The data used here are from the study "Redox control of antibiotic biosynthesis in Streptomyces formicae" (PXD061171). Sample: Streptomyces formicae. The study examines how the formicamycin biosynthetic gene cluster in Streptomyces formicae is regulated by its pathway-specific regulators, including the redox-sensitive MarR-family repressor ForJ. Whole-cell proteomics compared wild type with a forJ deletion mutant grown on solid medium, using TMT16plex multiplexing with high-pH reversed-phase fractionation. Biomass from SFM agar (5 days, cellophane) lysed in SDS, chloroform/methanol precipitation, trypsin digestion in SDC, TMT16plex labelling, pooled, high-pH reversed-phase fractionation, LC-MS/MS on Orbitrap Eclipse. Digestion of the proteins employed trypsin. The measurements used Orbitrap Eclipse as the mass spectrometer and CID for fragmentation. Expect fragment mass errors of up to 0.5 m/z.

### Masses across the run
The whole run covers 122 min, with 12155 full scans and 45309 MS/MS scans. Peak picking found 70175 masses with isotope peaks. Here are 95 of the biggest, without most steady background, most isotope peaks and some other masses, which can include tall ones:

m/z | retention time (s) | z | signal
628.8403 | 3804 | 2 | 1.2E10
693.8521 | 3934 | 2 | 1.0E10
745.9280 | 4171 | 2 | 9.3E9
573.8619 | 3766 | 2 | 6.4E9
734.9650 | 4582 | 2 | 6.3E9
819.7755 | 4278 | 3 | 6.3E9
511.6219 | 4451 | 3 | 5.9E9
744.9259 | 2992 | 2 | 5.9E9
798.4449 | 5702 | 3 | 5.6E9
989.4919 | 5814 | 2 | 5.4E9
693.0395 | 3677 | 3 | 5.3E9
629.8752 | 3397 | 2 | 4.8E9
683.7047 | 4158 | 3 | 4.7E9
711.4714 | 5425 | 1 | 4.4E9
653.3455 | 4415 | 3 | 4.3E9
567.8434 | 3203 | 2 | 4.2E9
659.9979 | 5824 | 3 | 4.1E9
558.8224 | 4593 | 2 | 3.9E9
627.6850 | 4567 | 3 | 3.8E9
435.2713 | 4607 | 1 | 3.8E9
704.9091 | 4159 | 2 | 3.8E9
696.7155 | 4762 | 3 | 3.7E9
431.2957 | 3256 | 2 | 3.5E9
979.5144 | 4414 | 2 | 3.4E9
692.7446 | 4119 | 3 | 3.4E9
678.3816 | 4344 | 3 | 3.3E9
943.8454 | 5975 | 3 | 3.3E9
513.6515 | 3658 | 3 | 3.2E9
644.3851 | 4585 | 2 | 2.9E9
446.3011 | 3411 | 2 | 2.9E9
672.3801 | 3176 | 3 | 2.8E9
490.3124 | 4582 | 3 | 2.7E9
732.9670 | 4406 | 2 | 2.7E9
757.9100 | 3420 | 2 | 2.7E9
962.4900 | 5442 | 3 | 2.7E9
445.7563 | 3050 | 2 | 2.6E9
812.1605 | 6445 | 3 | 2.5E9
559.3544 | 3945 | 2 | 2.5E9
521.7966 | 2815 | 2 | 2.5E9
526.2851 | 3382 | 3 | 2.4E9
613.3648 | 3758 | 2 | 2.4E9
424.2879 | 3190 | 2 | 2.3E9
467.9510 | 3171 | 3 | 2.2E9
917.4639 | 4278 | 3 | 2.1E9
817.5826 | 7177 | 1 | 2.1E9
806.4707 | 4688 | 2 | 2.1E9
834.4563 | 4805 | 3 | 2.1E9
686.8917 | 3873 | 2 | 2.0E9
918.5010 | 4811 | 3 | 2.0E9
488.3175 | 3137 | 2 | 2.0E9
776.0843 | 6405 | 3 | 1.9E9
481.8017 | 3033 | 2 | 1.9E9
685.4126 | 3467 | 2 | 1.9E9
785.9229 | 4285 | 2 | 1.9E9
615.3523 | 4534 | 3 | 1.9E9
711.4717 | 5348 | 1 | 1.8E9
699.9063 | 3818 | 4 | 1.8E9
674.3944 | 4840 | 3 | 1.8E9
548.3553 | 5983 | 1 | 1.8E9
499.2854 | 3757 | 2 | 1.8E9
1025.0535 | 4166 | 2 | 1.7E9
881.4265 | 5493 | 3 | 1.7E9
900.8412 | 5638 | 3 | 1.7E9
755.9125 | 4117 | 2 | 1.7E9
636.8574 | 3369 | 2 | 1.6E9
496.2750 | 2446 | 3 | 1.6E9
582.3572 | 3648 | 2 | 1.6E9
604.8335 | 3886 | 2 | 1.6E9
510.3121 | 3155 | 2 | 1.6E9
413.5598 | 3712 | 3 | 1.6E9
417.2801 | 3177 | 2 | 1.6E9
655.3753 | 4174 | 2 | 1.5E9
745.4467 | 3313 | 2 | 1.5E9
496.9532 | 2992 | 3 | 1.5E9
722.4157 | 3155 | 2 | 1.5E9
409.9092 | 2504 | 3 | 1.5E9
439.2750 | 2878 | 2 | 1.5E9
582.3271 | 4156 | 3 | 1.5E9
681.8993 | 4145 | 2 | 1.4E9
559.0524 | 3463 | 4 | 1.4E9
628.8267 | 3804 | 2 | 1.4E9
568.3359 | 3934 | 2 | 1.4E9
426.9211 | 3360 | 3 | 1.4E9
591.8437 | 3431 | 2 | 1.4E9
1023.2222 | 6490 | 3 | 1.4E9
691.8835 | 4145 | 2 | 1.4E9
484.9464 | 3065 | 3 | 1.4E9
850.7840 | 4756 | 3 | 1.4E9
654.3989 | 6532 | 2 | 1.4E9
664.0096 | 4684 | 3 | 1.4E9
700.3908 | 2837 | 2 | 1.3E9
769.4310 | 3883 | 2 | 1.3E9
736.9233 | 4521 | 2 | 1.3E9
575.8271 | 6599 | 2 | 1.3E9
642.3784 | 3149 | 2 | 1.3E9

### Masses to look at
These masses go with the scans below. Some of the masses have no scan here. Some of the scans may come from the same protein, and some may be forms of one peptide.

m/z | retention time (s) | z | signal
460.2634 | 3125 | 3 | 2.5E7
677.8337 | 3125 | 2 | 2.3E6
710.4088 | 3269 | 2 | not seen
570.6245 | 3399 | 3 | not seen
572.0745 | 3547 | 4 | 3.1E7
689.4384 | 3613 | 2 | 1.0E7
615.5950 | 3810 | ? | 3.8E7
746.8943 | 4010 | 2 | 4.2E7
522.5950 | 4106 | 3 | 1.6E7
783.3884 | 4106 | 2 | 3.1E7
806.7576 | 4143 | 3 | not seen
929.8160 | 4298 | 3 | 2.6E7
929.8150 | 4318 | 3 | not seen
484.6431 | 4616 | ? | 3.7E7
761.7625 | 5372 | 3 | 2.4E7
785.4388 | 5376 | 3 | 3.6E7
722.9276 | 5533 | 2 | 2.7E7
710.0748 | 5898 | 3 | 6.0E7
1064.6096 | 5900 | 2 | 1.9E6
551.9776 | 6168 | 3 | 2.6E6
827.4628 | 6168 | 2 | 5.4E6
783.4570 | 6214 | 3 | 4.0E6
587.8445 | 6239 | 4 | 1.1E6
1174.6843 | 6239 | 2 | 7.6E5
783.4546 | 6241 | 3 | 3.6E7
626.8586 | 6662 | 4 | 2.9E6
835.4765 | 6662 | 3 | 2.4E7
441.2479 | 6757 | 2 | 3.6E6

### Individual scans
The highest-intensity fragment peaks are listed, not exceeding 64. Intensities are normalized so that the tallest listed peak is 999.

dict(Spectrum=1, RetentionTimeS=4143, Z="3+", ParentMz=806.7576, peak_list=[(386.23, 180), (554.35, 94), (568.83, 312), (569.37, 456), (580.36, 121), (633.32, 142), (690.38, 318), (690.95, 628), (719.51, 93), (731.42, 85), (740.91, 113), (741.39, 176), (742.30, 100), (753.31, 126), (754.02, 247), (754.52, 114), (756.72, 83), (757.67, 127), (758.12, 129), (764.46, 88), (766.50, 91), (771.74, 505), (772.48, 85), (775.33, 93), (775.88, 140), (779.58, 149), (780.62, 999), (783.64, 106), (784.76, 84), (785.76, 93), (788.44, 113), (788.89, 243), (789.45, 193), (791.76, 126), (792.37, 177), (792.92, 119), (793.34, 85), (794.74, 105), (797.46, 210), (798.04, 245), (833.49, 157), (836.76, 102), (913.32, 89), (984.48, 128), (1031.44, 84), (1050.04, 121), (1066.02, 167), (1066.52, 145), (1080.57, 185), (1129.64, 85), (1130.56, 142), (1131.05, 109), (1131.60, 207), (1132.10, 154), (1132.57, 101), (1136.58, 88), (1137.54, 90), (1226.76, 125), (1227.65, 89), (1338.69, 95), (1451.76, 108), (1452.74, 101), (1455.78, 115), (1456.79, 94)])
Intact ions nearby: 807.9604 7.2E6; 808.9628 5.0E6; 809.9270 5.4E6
Fragment annotation: 731.42 -> y6 | 1080.57 -> y9 +PDH | 633.32 -> b4 | 833.49 -> b6 +SL | 1338.69 -> b10 | 775.88 -> b12^2 +PD | 1066.02 -> b17^2
Possible peptides:
* [TMTpro]-GTAVSLYVQDPDHNTVELR (90%)
Protein: VOC domain-containing protein (KY5_7625, A0A291QMF4)

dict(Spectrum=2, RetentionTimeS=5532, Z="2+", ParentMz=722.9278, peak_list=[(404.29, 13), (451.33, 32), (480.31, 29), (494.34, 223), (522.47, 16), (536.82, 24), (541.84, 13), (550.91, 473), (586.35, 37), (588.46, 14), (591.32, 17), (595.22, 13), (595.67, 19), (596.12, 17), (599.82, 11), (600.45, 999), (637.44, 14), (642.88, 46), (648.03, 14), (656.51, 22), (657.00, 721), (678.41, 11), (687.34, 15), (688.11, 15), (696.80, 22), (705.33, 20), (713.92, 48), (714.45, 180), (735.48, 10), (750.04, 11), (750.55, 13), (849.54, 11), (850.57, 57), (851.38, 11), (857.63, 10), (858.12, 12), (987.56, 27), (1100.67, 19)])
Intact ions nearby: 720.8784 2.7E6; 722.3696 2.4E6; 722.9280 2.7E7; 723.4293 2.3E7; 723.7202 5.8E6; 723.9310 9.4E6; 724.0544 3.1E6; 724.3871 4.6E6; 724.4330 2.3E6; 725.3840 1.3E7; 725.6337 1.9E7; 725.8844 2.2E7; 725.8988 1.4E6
Fragment annotation: 850.57 -> b5 | 987.56 -> b6 +H | 494.34 -> b6^2 | 550.91 -> b7^2 +L | 600.45 -> b8^2 +V | 657.00 -> b9^2 +L | 713.92 -> precursor-H2O^2 | 851.38 -> b5 M+1
Possible peptides:
* [TMTpro]-VIAFDHLVLN (99%)
Protein: VOC domain-containing protein (KY5_7625, A0A291QMF4)

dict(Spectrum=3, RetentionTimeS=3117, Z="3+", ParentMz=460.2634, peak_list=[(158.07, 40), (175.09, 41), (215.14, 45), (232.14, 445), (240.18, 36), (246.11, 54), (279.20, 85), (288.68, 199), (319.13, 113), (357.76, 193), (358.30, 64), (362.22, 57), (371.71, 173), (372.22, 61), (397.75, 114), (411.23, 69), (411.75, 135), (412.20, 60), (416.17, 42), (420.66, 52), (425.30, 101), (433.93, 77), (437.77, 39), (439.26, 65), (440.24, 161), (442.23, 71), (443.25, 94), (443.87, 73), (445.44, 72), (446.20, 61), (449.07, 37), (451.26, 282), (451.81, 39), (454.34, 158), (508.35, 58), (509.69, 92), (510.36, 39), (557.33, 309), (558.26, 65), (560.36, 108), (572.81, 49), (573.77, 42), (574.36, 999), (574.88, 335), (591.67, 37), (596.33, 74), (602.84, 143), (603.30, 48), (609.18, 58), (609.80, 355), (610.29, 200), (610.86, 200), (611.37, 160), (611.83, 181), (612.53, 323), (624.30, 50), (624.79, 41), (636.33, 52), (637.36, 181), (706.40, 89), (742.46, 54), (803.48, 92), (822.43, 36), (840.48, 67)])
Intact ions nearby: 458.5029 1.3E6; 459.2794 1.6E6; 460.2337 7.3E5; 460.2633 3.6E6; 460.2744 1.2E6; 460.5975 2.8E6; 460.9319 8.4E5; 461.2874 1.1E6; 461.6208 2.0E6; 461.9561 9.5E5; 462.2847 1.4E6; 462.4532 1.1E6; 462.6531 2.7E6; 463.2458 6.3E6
Fragment annotation: 175.09 -> y1 +R | 232.14 -> y2 +G | 557.33 -> y5 +PVE | 279.20 -> y5^2 | 803.48 -> y7 +FV | 288.68 -> b2^2 +[TMTpro]-RD | 822.43 -> b4 +FV | 411.75 -> b4^2 | 509.69 -> b6^2 +PV | 574.36 -> b7^2 +E | 602.84 -> b8^2 +G | 158.07 -> y1-NH3 | 215.14 -> y2-NH3 | 443.25 -> y4-NH3 | 706.40 -> b3-NH3 | 454.34 -> precursor-H2O^3
Possible peptides:
* [TMTpro]-RDFVPVEGR (99%)
Protein: Citrate synthase (KY5_2891c, A0A291Q874)

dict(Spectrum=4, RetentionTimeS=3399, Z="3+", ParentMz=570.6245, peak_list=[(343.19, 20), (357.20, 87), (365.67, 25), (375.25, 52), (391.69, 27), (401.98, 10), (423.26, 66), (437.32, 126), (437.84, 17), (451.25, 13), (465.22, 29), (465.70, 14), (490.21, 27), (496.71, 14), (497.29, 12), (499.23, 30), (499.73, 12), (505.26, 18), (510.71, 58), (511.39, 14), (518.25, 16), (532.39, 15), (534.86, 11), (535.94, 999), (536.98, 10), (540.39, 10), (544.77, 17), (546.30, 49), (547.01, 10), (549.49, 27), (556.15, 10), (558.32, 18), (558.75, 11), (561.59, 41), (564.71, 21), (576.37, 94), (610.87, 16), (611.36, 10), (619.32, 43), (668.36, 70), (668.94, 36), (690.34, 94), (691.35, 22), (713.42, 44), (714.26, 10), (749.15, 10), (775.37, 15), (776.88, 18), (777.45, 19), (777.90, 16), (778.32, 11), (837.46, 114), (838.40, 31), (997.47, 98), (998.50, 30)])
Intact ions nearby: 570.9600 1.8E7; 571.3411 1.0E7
Fragment annotation: 375.25 -> y3 +SLR | 619.32 -> y5 +ED | 690.34 -> y6 +A | 837.46 -> y7 +F | 997.47 -> y8 +C[Carbamidomethyl] | 499.23 -> y8^2 | 576.37 -> b3 +[TMTpro]-VTA | 713.42 -> b4 +H | 437.32 -> b5^2 +C[Carbamidomethyl] | 510.71 -> b6^2 +F | 546.30 -> b7^2 +A | 668.36 -> b9^2 +ED | 357.20 -> y3-H2O or b4^2 | 564.71 -> precursor-H2O^3 | 691.35 -> y6 M+1 | 714.26 -> b4 M+1 | 838.40 -> y7 M+1 | 998.50 -> y8 M+1
Possible peptides:
* [TMTpro]-VTAHC[Carbamidomethyl]FAEDSLR (99%)
Protein: Aminopeptidase YpdF (MP-, MA-, MS-, AP-, NP-specific) (KY5_1775c, A0A291Q5N2)

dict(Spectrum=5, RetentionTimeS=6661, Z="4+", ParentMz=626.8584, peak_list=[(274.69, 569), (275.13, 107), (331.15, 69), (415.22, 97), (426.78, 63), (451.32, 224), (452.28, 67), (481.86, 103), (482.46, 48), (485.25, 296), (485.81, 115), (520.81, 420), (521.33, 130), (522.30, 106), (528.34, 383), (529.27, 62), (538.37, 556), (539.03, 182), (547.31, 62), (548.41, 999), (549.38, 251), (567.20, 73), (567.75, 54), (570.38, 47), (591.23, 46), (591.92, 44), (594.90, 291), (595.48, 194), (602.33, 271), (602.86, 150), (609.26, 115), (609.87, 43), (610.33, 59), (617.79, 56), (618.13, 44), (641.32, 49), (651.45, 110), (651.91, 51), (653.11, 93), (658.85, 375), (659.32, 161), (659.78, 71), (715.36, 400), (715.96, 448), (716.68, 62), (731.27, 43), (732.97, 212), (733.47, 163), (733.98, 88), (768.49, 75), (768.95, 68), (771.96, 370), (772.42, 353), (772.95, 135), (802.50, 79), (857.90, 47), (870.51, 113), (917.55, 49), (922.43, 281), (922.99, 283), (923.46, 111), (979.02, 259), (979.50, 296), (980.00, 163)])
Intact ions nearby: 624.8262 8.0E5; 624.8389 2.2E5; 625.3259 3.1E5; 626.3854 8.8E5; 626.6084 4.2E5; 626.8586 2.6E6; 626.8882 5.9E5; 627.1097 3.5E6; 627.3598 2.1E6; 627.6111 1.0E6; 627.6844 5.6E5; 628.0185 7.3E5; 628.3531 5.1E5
Fragment annotation: 451.32 -> y1 +K[TMTpro] | 548.41 -> y2 +P | 274.69 -> y2^2 | 481.86 -> y6^2 | 538.37 -> y7^2 +I | 594.90 -> y8^2 +L | 651.45 -> y9^2 +L | 732.97 -> y10^2 +Y | 768.49 -> y11^2 +A | 870.51 -> b5 | 520.81 -> b7^2 +VA | 602.33 -> b8^2 +Y | 658.85 -> b9^2 +L | 715.36 -> b10^2 +L | 771.96 -> b11^2 +I | 857.90 -> b13^2 +N[Deamidated]G | 922.43 -> b14^2 +E | 979.50 -> b15^2 +L | 452.28 -> y1 M+1 | 549.38 -> y2 M+1
Possible peptides:
* [TMTpro]-STFTEVAYLLIN[Deamidated]GELPK[TMTpro] (95%)
Protein: Citrate synthase (KY5_2891c, A0A291Q874)

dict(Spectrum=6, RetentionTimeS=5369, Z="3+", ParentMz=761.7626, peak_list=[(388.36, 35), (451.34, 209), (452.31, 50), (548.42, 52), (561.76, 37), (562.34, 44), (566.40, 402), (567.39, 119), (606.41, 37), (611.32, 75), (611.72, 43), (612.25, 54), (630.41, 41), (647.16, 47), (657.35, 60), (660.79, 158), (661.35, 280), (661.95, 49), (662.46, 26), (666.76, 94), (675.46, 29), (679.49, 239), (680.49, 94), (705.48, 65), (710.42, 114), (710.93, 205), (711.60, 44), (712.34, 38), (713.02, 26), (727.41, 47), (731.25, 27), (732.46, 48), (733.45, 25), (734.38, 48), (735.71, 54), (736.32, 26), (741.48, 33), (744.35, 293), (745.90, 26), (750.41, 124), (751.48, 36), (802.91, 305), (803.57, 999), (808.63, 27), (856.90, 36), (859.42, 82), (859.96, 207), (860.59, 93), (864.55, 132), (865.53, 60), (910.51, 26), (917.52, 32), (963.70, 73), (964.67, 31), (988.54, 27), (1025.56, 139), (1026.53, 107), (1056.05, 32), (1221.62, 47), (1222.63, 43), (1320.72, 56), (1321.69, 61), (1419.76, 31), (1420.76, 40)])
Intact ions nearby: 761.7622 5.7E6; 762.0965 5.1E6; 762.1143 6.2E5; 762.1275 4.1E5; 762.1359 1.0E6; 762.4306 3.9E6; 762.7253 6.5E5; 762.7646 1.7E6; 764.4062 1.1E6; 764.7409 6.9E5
Fragment annotation: 451.34 -> y1 +K[TMTpro] | 566.40 -> y2 +D | 679.49 -> y3 +L | 750.41 -> y4 +A | 864.55 -> y5 +N | 963.70 -> y6 +V | 744.35 -> y11^2 | 808.63 -> y12^2 +E | 910.51 -> b5 | 1025.56 -> b6 +D | 1221.62 -> b8 +PV | 611.32 -> b8^2 | 1320.72 -> b9 +V | 660.79 -> b9^2 | 1419.76 -> b10 +V | 710.42 -> b10^2 | 802.91 -> b12^2 +NA | 859.96 -> b13^2 +L | 548.42 -> y2-H2O | 732.46 -> y4-H2O | 452.31 -> y1 M+1 | 567.39 -> y2 M+1 | 680.49 -> y3 M+1 | 751.48 -> y4 M+1 | 865.53 -> y5 M+1 | 964.67 -> y6 M+1 | 1026.53 -> b6 M+1 | 1222.63 -> b8 M+1
Possible peptides:
* [TMTpro]-AEYELDPVVVNALDK[TMTpro] (99%)
Protein: Citrate synthase (KY5_2891c, A0A291Q874)

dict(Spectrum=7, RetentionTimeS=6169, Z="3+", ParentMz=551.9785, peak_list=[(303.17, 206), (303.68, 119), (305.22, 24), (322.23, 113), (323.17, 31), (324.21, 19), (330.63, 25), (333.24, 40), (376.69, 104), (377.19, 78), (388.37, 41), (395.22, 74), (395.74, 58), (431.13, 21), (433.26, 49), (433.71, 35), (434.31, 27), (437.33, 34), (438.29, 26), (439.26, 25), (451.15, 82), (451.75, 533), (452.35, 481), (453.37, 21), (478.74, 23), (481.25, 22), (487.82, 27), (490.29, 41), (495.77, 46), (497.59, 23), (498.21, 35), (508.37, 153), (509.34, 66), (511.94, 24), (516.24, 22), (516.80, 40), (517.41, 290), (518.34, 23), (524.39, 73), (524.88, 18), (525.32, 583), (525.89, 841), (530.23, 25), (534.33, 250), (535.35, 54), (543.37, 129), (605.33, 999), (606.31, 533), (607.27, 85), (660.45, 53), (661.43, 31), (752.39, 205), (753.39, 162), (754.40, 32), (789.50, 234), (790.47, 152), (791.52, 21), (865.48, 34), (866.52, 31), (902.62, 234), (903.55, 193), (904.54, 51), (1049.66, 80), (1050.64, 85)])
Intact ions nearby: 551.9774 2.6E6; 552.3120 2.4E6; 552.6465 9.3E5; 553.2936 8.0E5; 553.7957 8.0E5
Fragment annotation: 322.23 -> y2 +FR | 437.33 -> y3 +D | 508.37 -> y4 +A | 605.33 -> y5 +P | 303.17 -> y5^2 | 752.39 -> y6 +F | 376.69 -> y6^2 | 865.48 -> y7 +L | 433.26 -> y7^2 | 660.45 -> b3 +[TMTpro]-ELL | 789.50 -> b4 +E | 902.62 -> b5 +L | 451.75 -> b5^2 | 1049.66 -> b6 +F | 525.32 -> b6^2 | 305.22 -> y2-NH3 | 490.29 -> y4-H2O | 509.34 -> y4 M+1 | 790.47 -> b4 M+1
Possible peptides:
* [TMTpro]-ELLELFPADFR (99%)
Protein: Aspartyl/asparaginyl beta-hydroxylase-related dioxygenase (KY5_0479c, A0A291Q1V8)

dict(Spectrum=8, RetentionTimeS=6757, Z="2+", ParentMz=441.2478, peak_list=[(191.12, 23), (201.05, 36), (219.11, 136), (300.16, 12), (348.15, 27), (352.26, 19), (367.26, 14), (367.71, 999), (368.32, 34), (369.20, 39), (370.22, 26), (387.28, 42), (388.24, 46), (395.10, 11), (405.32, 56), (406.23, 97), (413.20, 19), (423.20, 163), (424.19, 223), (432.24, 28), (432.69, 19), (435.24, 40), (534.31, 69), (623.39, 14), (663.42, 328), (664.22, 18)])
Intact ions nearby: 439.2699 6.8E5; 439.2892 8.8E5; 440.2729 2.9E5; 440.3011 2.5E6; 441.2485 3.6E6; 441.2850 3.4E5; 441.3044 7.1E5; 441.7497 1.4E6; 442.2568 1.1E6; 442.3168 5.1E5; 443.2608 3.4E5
Fragment annotation: 435.24 -> y3 +FLR | 534.31 -> y4 +V | 201.05 -> b2 +[Acetyl]-TG | 348.15 -> b3 +F | 432.24 -> precursor-H2O^2
Possible peptides:
* [Acetyl]-TGFVFLR (55%)
* another sequence or form (45%)
Protein: ABC3 transporter permease C-terminal domain-containing protein (KY5_2814, A0A291Q878), if the peptide is right

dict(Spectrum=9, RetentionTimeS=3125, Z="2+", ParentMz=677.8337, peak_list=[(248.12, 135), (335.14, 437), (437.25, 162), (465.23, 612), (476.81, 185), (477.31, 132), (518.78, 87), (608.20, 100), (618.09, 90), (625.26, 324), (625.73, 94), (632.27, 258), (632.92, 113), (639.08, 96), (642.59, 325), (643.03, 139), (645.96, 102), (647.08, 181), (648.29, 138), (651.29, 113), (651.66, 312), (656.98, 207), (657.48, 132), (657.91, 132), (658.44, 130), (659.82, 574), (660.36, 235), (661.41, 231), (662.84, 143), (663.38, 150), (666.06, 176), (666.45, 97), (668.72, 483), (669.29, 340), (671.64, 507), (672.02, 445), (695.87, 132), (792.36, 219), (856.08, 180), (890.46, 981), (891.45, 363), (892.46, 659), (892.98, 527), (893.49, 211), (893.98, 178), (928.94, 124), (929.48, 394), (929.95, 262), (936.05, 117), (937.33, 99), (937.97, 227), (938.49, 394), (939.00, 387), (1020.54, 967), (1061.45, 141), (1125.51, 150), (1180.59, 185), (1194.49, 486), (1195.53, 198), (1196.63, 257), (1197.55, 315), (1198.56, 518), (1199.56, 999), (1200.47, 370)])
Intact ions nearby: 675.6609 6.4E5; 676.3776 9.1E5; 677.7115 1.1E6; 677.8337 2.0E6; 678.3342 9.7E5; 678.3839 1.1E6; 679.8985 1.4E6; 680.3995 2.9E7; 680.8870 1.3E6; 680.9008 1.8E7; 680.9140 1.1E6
Fragment annotation: 335.14 -> y2 +C[Carbamidomethyl]R | 890.46 -> y7 | 465.23 -> b1 +[TMTpro]-C[Carbamidomethyl] | 792.36 -> b4 +PVM | 1020.54 -> b6 +VE | 1180.59 -> b7 +C[Carbamidomethyl] | 437.25 -> a1 | 668.72 -> precursor-H2O^2
Possible peptides:
* [TMTpro]-C[Carbamidomethyl]PVMVEC[Carbamidomethyl]R (98%)
Protein: Transcriptional regulator WhiB (whiB, A0A291QEG5)

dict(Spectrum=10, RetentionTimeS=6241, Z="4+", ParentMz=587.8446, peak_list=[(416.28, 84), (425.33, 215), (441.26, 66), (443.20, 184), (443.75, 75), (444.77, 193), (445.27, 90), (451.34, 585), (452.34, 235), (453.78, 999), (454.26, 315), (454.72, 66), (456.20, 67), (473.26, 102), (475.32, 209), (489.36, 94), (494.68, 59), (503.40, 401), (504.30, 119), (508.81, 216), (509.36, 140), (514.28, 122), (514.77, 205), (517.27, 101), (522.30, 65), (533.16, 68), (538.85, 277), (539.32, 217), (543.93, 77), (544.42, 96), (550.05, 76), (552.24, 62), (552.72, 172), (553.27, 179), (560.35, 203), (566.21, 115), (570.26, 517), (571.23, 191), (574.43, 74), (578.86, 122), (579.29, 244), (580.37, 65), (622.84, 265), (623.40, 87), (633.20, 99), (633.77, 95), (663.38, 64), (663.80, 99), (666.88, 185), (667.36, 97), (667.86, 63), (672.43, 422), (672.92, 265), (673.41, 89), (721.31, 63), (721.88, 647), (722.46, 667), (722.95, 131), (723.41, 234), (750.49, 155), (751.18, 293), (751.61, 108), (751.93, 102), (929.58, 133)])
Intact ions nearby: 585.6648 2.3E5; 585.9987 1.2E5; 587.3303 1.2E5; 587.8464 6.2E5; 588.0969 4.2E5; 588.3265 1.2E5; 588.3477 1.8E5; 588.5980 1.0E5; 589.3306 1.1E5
Fragment annotation: 451.34 -> y1 +K[TMTpro] | 453.78 -> y6^2 | 503.40 -> y7^2 +V | 552.72 -> y8^2 +V | 666.88 -> y10^2 +DL | 929.58 -> y15^2 | 622.84 -> b9^2 | 672.43 -> b10^2 +V | 721.88 -> b11^2 +V | 750.49 -> b12^2 +G | 543.93 -> y8-H2O^2 | 473.26 -> b2-H2O | 570.26 -> b3-H2O | 663.38 -> b10-H2O^2 | 560.35 -> a3 | 452.34 -> y1 M+1 | 571.23 -> b3-H2O M+1
Possible peptides:
* [TMTpro]-VSPTTIIDLVVGPDGEK[TMTpro] (99%)
Protein: VOC domain-containing protein (KY5_7625, A0A291QMF4)

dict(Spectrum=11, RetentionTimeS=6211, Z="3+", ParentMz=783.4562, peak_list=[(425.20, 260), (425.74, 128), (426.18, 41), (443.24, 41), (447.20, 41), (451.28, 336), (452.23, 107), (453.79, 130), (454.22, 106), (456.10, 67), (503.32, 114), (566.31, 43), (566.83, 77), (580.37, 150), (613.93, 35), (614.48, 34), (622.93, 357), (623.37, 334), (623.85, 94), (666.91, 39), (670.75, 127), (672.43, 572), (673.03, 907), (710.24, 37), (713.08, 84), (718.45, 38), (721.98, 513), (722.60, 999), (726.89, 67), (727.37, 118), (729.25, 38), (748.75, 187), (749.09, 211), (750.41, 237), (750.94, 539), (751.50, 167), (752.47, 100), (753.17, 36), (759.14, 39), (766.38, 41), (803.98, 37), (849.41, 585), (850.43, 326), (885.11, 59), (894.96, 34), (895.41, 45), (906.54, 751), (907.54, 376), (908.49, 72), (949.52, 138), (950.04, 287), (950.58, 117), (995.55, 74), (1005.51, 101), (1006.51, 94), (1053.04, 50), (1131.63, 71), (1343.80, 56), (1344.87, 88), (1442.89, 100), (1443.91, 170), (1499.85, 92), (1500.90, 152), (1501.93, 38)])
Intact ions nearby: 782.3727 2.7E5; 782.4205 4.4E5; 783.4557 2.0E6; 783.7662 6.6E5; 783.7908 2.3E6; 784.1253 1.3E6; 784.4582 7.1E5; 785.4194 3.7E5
The same neutral mass as scan 10, at another charge and at about the same time. Recurring here: that scan's b9^2, b10^2, b11^2, b12^2, y1, y6^2, y7^2 and y10^2.
Fragment annotation: 451.28 -> y1 +K[TMTpro] | 580.37 -> y2 +E | 849.41 -> y5 +PDG | 425.20 -> y5^2 | 906.54 -> y6 +G | 453.79 -> y6^2 | 1005.51 -> y7 +V | 503.32 -> y7^2 | 666.91 -> y10^2 +DLV | 1131.63 -> b8 | 566.31 -> b8^2 | 622.93 -> b9^2 +L | 1343.80 -> b10 +V | 672.43 -> b10^2 | 1442.89 -> b11 +V | 721.98 -> b11^2 | 1499.85 -> b12 +G | 750.94 -> b12^2 | 885.11 -> b15^2 +PDG | 949.52 -> b16^2 +E | 613.93 -> b9-H2O^2 | 713.08 -> b11-H2O^2 | 452.23 -> y1 M+1 | 850.43 -> y5 M+1 | 907.54 -> y6 M+1
Possible peptides:
* [TMTpro]-VSPTTIIDLVVGPDGEK[TMTpro] (99%)
Protein: VOC domain-containing protein (KY5_7625, A0A291QMF4)

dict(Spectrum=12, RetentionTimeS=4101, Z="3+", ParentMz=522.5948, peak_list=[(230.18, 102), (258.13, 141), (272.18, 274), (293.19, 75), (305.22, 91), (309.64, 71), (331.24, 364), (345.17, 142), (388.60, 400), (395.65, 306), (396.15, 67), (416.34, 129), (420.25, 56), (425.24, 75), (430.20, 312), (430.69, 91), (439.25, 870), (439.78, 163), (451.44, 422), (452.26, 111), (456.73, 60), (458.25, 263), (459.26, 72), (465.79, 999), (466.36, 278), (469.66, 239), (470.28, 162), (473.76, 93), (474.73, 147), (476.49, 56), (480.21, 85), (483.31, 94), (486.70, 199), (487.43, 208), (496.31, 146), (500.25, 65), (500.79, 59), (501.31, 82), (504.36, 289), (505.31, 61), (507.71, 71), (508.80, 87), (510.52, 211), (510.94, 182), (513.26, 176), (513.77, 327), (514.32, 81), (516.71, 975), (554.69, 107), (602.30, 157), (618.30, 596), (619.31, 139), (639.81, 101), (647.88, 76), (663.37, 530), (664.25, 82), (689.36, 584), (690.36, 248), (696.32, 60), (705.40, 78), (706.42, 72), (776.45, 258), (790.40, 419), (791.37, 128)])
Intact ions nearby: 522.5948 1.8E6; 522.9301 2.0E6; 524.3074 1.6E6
Fragment annotation: 272.18 -> y2 +PR | 458.25 -> y3 +W | 618.30 -> y4 +C[Carbamidomethyl] | 309.64 -> y4^2 | 689.36 -> y5 +A | 345.17 -> y5^2 | 790.40 -> y6 +T | 395.65 -> y6^2 | 420.25 -> b1 +[TMTpro]-D | 663.37 -> b4 +AGD | 776.45 -> b5 +L | 388.60 -> b5^2 | 439.25 -> b6^2 +T | 474.73 -> b7^2 +A | 647.88 -> b9^2 +C[Carbamidomethyl]W | 696.32 -> b10^2 +P | 500.79 -> y8-H2O^2 | 465.79 -> b7-H2O^2 | 516.71 -> precursor-H2O^3 | 459.26 -> y3 M+1 | 619.31 -> y4 M+1 | 664.25 -> b4 M+1 | 690.36 -> y5 M+1 | 791.37 -> y6 M+1
Possible peptides:
* [TMTpro]-DAGDLTAC[Carbamidomethyl]WPR (99%)
Protein: Aminopeptidase YpdF (MP-, MA-, MS-, AP-, NP-specific) (KY5_1775c, A0A291Q5N2)

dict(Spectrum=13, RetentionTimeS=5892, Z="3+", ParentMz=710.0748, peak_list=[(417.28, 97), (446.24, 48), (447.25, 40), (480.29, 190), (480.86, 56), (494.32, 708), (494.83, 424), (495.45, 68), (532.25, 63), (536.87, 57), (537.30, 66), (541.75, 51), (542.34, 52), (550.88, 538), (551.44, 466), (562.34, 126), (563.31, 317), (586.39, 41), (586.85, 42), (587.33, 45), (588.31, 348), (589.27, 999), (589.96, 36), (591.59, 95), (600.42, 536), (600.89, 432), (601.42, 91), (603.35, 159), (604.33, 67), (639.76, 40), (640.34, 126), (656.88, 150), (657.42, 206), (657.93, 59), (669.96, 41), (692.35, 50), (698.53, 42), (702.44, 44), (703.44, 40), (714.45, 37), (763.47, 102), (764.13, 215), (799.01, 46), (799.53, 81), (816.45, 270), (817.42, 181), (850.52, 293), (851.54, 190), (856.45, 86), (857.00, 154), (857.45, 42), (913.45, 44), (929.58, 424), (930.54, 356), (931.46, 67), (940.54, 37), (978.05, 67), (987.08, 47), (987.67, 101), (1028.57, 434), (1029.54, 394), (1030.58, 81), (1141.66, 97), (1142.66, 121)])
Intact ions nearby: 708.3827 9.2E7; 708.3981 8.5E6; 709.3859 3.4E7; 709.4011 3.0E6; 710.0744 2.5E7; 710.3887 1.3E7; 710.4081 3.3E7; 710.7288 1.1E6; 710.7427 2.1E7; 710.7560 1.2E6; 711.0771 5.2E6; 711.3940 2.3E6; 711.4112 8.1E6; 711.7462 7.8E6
Compared with scan 2, this peptide measures about 683.36 Da heavier. The peaks in common include scan 2's b5, b6, b6^2, b7^2, b8^2 and b9^2.
Fragment annotation: 417.28 -> y3 +IER | 532.25 -> y4 +D | 603.35 -> y5 +A | 702.44 -> y6 +V | 816.45 -> y7 +N | 929.58 -> y8 +L | 1028.57 -> y9 +V | 1141.66 -> y10 +L | 640.34 -> y11^2 +H | 588.31 -> b3 +[TMTpro]-VIA | 850.52 -> b5 +FD | 987.67 -> b6 +H | 494.32 -> b6^2 | 550.88 -> b7^2 +L | 600.42 -> b8^2 +V | 656.88 -> b9^2 +L | 763.47 -> b11^2 +NV | 799.01 -> b12^2 +A | 856.45 -> b13^2 +D | 586.39 -> y5-NH3 | 562.34 -> y10-H2O^2 | 591.59 -> b8-H2O^2 | 604.33 -> y5 M+1 | 817.42 -> y7 M+1 | 851.54 -> b5 M+1
Possible peptides:
* [TMTpro]-VIAFDHLVLNVADIER (99%)
Protein: VOC domain-containing protein (KY5_7625, A0A291QMF4)

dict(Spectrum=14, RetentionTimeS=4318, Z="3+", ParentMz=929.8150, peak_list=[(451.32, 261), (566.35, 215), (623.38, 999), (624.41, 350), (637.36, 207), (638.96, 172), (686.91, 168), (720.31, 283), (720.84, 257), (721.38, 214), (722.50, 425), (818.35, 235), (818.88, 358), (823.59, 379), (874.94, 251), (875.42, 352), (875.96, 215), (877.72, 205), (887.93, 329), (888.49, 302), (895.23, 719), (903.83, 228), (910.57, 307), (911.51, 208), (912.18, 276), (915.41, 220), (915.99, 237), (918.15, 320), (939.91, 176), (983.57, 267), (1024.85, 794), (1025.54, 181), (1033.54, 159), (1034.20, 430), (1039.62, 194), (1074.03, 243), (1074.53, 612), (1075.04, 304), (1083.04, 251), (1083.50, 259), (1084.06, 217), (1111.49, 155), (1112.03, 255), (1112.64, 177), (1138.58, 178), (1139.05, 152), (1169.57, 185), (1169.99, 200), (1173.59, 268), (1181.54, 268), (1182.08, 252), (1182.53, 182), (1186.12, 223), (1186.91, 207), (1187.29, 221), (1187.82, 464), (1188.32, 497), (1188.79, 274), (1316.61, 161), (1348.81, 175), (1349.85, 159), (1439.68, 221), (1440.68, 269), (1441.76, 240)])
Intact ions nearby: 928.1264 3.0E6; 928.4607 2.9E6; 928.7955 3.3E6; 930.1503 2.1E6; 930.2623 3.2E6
Fragment annotation: 451.32 -> y1 +K[TMTpro] | 566.35 -> y2 +D | 623.38 -> y3 +G | 722.50 -> y4 +V | 823.59 -> y5 +T | 910.57 -> y6 +S | 1039.62 -> y7 +E | 1348.81 -> y10 +PVI | 888.49 -> y13^2 +YTY | 638.96 -> b8^2 | 1439.68 -> b9 +Y | 720.31 -> b9^2 | 818.88 -> b11^2 +PV | 875.42 -> b12^2 +I | 1033.54 -> b15^2 +EST | 1111.49 -> b17^2 +VG | 911.51 -> y6 M+1 | 1349.85 -> y10 M+1
Possible peptides:
* [TMTpro]-RYGDSEYTYPVIESTVGDK[TMTpro] (99%)
Protein: Citrate synthase (KY5_2891c, A0A291Q874)

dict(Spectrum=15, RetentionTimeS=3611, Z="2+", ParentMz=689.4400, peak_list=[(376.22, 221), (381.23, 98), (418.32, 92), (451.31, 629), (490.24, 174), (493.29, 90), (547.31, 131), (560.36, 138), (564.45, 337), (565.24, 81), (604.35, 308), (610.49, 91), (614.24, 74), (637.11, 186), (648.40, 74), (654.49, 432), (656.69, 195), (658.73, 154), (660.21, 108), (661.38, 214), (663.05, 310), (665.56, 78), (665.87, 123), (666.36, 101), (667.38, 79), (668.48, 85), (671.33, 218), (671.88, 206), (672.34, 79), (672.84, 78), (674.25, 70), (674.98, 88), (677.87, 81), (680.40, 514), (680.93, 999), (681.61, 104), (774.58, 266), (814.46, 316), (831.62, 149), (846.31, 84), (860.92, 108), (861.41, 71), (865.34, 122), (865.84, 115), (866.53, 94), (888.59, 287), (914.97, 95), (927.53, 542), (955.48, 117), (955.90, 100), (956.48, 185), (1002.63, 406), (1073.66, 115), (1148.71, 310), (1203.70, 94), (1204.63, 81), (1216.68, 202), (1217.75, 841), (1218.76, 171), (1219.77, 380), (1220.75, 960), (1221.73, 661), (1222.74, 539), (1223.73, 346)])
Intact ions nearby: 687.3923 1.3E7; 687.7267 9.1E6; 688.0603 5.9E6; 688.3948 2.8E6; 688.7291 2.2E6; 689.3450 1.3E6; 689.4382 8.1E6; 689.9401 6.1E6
Fragment annotation: 451.31 -> y1 +K[TMTpro] | 564.45 -> y2 +L | 774.58 -> y4 +PI | 831.62 -> y5 +G | 888.59 -> y6 +G | 1002.63 -> y7 +N | 376.22 -> b1 +[TMTpro]-A | 490.24 -> b2 +N | 547.31 -> b3 +G | 604.35 -> b4 +G | 814.46 -> b6 +PI | 927.53 -> b7 +L | 680.40 -> precursor-H2O^2
Possible peptides:
* [TMTpro]-ANGGPILK[TMTpro] (99%)
Protein: Probable M18 family aminopeptidase 2 (apeB, A0ABY3WHE1)

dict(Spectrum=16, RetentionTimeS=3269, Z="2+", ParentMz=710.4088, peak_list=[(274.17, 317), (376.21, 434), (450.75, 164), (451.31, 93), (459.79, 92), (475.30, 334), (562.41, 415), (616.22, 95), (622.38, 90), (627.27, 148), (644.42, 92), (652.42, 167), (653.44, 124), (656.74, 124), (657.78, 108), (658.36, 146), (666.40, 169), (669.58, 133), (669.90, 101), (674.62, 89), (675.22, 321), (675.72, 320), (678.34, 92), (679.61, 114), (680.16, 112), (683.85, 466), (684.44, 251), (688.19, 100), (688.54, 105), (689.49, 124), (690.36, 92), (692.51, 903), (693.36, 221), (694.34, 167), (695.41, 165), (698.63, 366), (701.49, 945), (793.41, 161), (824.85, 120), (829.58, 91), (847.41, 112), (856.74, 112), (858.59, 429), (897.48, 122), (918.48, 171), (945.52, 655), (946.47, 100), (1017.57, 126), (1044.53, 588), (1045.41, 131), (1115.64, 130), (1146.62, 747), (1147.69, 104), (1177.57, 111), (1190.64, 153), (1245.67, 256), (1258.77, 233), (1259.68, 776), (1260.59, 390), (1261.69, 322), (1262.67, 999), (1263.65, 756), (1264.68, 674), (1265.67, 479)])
Fragment annotation: 274.17 -> y2 +VR | 858.59 -> y8 | 945.52 -> y9 +S | 1044.53 -> y10 +V | 376.21 -> b1 +[TMTpro]-A | 475.30 -> b2 +V | 562.41 -> b3 +S | 847.41 -> b6 +PTS | 918.48 -> b7 +A | 1017.57 -> b8 +V | 1146.62 -> b9 +E | 1245.67 -> b10 +V | 701.49 -> precursor-H2O^2 | 946.47 -> y9 M+1 | 1045.41 -> y10 M+1 | 1147.69 -> b9 M+1
Possible peptides:
* [TMTpro]-AVSPTSAVEVR (99%)
Protein: Integral membrane protein (KY5_4344c, A0A291QCL0)

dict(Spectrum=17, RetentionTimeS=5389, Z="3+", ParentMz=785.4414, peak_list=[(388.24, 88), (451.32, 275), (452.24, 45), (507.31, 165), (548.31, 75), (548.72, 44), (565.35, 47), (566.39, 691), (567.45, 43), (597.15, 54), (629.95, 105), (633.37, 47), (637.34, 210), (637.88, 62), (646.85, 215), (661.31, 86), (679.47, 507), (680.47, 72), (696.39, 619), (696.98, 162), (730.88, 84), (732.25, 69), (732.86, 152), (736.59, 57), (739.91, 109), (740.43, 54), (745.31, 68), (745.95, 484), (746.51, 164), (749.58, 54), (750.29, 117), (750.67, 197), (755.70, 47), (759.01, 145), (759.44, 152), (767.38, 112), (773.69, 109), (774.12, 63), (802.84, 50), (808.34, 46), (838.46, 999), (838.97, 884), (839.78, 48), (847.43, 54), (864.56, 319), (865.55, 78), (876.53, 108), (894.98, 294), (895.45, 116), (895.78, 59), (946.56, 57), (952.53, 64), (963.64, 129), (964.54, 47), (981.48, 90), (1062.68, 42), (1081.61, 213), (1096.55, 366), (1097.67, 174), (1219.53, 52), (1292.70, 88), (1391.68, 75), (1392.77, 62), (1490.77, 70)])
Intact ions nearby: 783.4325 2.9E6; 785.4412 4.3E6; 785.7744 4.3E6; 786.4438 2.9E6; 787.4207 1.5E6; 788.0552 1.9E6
Relative to scan 6, the neutral mass is about 71.04 Da heavier. Recurring here: scan 6's y1, y2, y3, y4, y5 and y6. Shifted by that mass, divided by the ion's charge: scan 6's b5 to 981.48 (b6 here), b6 to 1096.55 (b7 here), b8 to 1292.70 (b9 here), b8^2 to 646.85 (b9^2 here), b9 to 1391.68 (b10 here).
Fragment annotation: 451.32 -> y1 +K[TMTpro] | 566.39 -> y2 +D | 679.47 -> y3 +L | 750.67 -> y4 +A | 864.56 -> y5 +N | 963.64 -> y6 +V | 1062.68 -> y7 +V | 629.95 -> y9^2 +PV | 981.48 -> b6 | 1096.55 -> b7 +D | 1292.70 -> b9 +PV | 646.85 -> b9^2 | 1391.68 -> b10 +V | 696.39 -> b10^2 | 1490.77 -> b11 +V | 745.95 -> b11^2 | 838.46 -> b13^2 +NA | 894.98 -> b14^2 +L | 952.53 -> b15^2 +D | 847.43 -> y5-NH3 | 946.56 -> y6-NH3 | 637.88 -> b9-H2O^2 | 452.24 -> y1 M+1 | 567.45 -> y2 M+1 | 680.47 -> y3 M+1 | 865.55 -> y5 M+1 | 964.54 -> y6 M+1 | 1097.67 -> b7 M+1 | 1392.77 -> b10 M+1
Possible peptides:
* [TMTpro]-AAEYELDPVVVNALDK[TMTpro] (99%)
Protein: Citrate synthase (KY5_2891c, A0A291Q874)

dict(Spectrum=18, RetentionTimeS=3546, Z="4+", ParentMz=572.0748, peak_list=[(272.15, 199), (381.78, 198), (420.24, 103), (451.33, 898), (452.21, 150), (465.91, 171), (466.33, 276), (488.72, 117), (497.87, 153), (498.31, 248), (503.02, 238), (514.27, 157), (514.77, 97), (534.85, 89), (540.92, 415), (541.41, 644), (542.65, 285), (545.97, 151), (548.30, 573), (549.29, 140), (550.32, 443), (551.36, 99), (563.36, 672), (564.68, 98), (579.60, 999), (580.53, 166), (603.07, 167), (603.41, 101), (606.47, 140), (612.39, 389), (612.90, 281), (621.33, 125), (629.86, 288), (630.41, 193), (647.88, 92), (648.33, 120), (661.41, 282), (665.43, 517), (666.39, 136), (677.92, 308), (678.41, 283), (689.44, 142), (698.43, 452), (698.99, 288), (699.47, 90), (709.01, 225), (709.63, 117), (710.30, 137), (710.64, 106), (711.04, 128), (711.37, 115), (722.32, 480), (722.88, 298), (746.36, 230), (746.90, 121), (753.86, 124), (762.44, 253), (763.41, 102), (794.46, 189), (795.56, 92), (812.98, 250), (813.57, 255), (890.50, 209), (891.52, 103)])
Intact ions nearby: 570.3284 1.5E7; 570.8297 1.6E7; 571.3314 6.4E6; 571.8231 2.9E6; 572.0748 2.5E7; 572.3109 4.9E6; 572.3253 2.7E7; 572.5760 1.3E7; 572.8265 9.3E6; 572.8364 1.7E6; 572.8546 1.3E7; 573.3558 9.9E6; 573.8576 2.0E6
Fragment annotation: 451.33 -> y1 +K[TMTpro] | 550.32 -> y2 +V | 665.43 -> y3 +D | 794.46 -> y4 +E | 629.86 -> y8^2 | 698.43 -> y9^2 +H | 812.98 -> y11^2 +TQ | 548.30 -> b2 +[TMTpro]-NE | 661.41 -> b3 +I | 890.50 -> b5 +TQ | 677.92 -> b9^2 | 746.36 -> b10^2 +H | 579.60 -> y7^2 or b12^3 | 612.39 -> b13^3 or b8-H2O^2 | 762.44 -> b4 or y10^2 | 452.21 -> y1 M+1 | 549.29 -> b2 M+1 | 551.36 -> y2 M+1 | 666.39 -> y3 M+1 | 795.56 -> y4 M+1 | 891.52 -> b5 M+1
Possible peptides:
* [TMTpro]-NEITQHTLLHEDVK[TMTpro] (99%)
Protein: Citrate synthase (KY5_2891c, A0A291Q874)

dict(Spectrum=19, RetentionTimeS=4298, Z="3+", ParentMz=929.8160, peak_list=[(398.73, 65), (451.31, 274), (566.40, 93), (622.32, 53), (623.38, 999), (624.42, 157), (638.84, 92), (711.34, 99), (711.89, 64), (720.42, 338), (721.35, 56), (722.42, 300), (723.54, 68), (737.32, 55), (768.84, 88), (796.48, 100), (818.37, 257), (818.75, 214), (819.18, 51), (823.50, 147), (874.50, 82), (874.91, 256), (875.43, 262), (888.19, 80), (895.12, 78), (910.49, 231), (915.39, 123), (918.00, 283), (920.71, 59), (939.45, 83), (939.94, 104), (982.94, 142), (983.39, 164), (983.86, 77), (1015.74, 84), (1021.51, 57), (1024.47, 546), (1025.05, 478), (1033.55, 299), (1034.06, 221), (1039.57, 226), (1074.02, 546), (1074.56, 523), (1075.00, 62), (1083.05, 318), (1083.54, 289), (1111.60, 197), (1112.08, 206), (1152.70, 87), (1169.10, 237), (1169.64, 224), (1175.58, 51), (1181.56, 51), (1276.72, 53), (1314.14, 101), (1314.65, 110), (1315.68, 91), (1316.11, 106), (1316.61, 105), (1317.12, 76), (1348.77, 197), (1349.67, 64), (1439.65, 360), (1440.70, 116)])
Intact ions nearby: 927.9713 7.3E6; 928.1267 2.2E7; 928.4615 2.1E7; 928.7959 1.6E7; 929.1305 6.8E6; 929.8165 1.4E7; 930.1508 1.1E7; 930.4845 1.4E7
The same precursor as scan 14 and at about the same time. Recurring here: that scan's y1, y2, y3, y4, y5, y6, y7 and y10.
Fragment annotation: 451.31 -> y1 +K[TMTpro] | 566.40 -> y2 +D | 623.38 -> y3 +G | 722.42 -> y4 +V | 823.50 -> y5 +T | 910.49 -> y6 +S | 1039.57 -> y7 +E | 1152.70 -> y8 +I | 1348.77 -> y10 +PV | 796.48 -> b4 | 398.73 -> b4^2 | 1175.58 -> b7 +SEY | 1276.72 -> b8 +T | 638.84 -> b8^2 | 1439.65 -> b9 +Y | 720.42 -> b9^2 | 768.84 -> b10^2 +P | 818.37 -> b11^2 +V | 875.43 -> b12^2 +I | 939.94 -> b13^2 +E | 983.39 -> b14^2 +S | 1033.55 -> b15^2 +T | 1083.54 -> b16^2 +V | 1111.60 -> b17^2 +G | 1169.10 -> b18^2 +D | 1021.51 -> y7-H2O | 711.34 -> b9-H2O^2 | 1024.47 -> b15-H2O^2 | 723.54 -> y4 M+1 | 1349.67 -> y10 M+1 | 1440.70 -> b9 M+1
Possible peptides:
* [TMTpro]-RYGDSEYTYPVIESTVGDK[TMTpro] (99%)
Protein: Citrate synthase (KY5_2891c, A0A291Q874)

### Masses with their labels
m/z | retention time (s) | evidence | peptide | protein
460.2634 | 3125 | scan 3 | [TMTpro]-RDFVPVEGR | Citrate synthase (A0A291Q874)
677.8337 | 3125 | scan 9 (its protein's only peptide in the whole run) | [TMTpro]-C[Carbamidomethyl]PVMVEC[Carbamidomethyl]R | whiB (rests on one peptide)
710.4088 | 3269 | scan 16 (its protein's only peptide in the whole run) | [TMTpro]-AVSPTSAVEVR | Integral membrane protein (A0A291QCL0) (rests on one peptide)
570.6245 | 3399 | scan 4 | [TMTpro]-VTAHC[Carbamidomethyl]FAEDSLR | Aminopeptidase YpdF (MP-, MA-, MS-, AP-, NP-specific) (A0A291Q5N2)
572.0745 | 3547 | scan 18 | [TMTpro]-NEITQHTLLHEDVK[TMTpro] | Citrate synthase (A0A291Q874)
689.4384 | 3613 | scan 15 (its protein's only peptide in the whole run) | [TMTpro]-ANGGPILK[TMTpro] | apeB (rests on one peptide)
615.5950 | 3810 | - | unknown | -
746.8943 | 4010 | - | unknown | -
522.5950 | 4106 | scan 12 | [TMTpro]-DAGDLTAC[Carbamidomethyl]WPR | Aminopeptidase YpdF (MP-, MA-, MS-, AP-, NP-specific) (A0A291Q5N2)
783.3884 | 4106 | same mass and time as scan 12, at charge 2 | [TMTpro]-DAGDLTAC[Carbamidomethyl]WPR | Aminopeptidase YpdF (MP-, MA-, MS-, AP-, NP-specific) (A0A291Q5N2)
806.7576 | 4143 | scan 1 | [TMTpro]-GTAVSLYVQDPDHNTVELR | VOC domain-containing protein (A0A291QMF4)
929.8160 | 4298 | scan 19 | [TMTpro]-RYGDSEYTYPVIESTVGDK[TMTpro] | Citrate synthase (A0A291Q874)
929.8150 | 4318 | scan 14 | [TMTpro]-RYGDSEYTYPVIESTVGDK[TMTpro] | Citrate synthase (A0A291Q874)
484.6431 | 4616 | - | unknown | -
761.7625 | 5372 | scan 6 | [TMTpro]-AEYELDPVVVNALDK[TMTpro] | Citrate synthase (A0A291Q874)
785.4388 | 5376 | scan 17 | [TMTpro]-AAEYELDPVVVNALDK[TMTpro] | Citrate synthase (A0A291Q874)
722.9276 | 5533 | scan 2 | [TMTpro]-VIAFDHLVLN | VOC domain-containing protein (A0A291QMF4)
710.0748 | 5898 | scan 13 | [TMTpro]-VIAFDHLVLNVADIER | VOC domain-containing protein (A0A291QMF4)
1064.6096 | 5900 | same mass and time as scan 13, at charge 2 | [TMTpro]-VIAFDHLVLNVADIER | VOC domain-containing protein (A0A291QMF4)
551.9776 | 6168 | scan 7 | [TMTpro]-ELLELFPADFR | Aspartyl/asparaginyl beta-hydroxylase-related dioxygenase (A0A291Q1V8)
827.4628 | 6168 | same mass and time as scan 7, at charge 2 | [TMTpro]-ELLELFPADFR | Aspartyl/asparaginyl beta-hydroxylase-related dioxygenase (A0A291Q1V8)
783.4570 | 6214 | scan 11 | [TMTpro]-VSPTTIIDLVVGPDGEK[TMTpro] | VOC domain-containing protein (A0A291QMF4)
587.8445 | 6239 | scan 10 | [TMTpro]-VSPTTIIDLVVGPDGEK[TMTpro] | VOC domain-containing protein (A0A291QMF4)
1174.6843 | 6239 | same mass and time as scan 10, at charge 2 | [TMTpro]-VSPTTIIDLVVGPDGEK[TMTpro] | VOC domain-containing protein (A0A291QMF4)
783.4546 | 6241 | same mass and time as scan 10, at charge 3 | [TMTpro]-VSPTTIIDLVVGPDGEK[TMTpro] | VOC domain-containing protein (A0A291QMF4)
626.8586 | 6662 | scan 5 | [TMTpro]-STFTEVAYLLIN[Deamidated]GELPK[TMTpro] | Citrate synthase (A0A291Q874)
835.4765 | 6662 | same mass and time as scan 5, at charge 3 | [TMTpro]-STFTEVAYLLIN[Deamidated]GELPK[TMTpro] | Citrate synthase (A0A291Q874)
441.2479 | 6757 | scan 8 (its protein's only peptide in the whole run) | [Acetyl]-TGFVFLR (uncertain) | ABC3 transporter permease C-terminal domain-containing protein (A0A291Q878), if the peptide is right (rests on one peptide)

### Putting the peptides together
- Scans 1, 2, 10, 11 and 13: 4 peptides of VOC domain-containing protein (KY5_7625, A0A291QMF4). These scans cover residues 3-18, 49-65 and 105-123 of its 129 residues.
- Scans 3, 5, 6, 14, 17, 18 and 19: 6 peptides of Citrate synthase (KY5_2891c, A0A291Q874). These scans cover residues 12-30, 84-100, 109-122, 210-225 and 424-432 of its 432 residues.
- Scans 4 and 12: 2 peptides of Aminopeptidase YpdF (MP-, MA-, MS-, AP-, NP-specific) (KY5_1775c, A0A291Q5N2). These scans cover residues 162-172 and 189-200 of its 365 residues.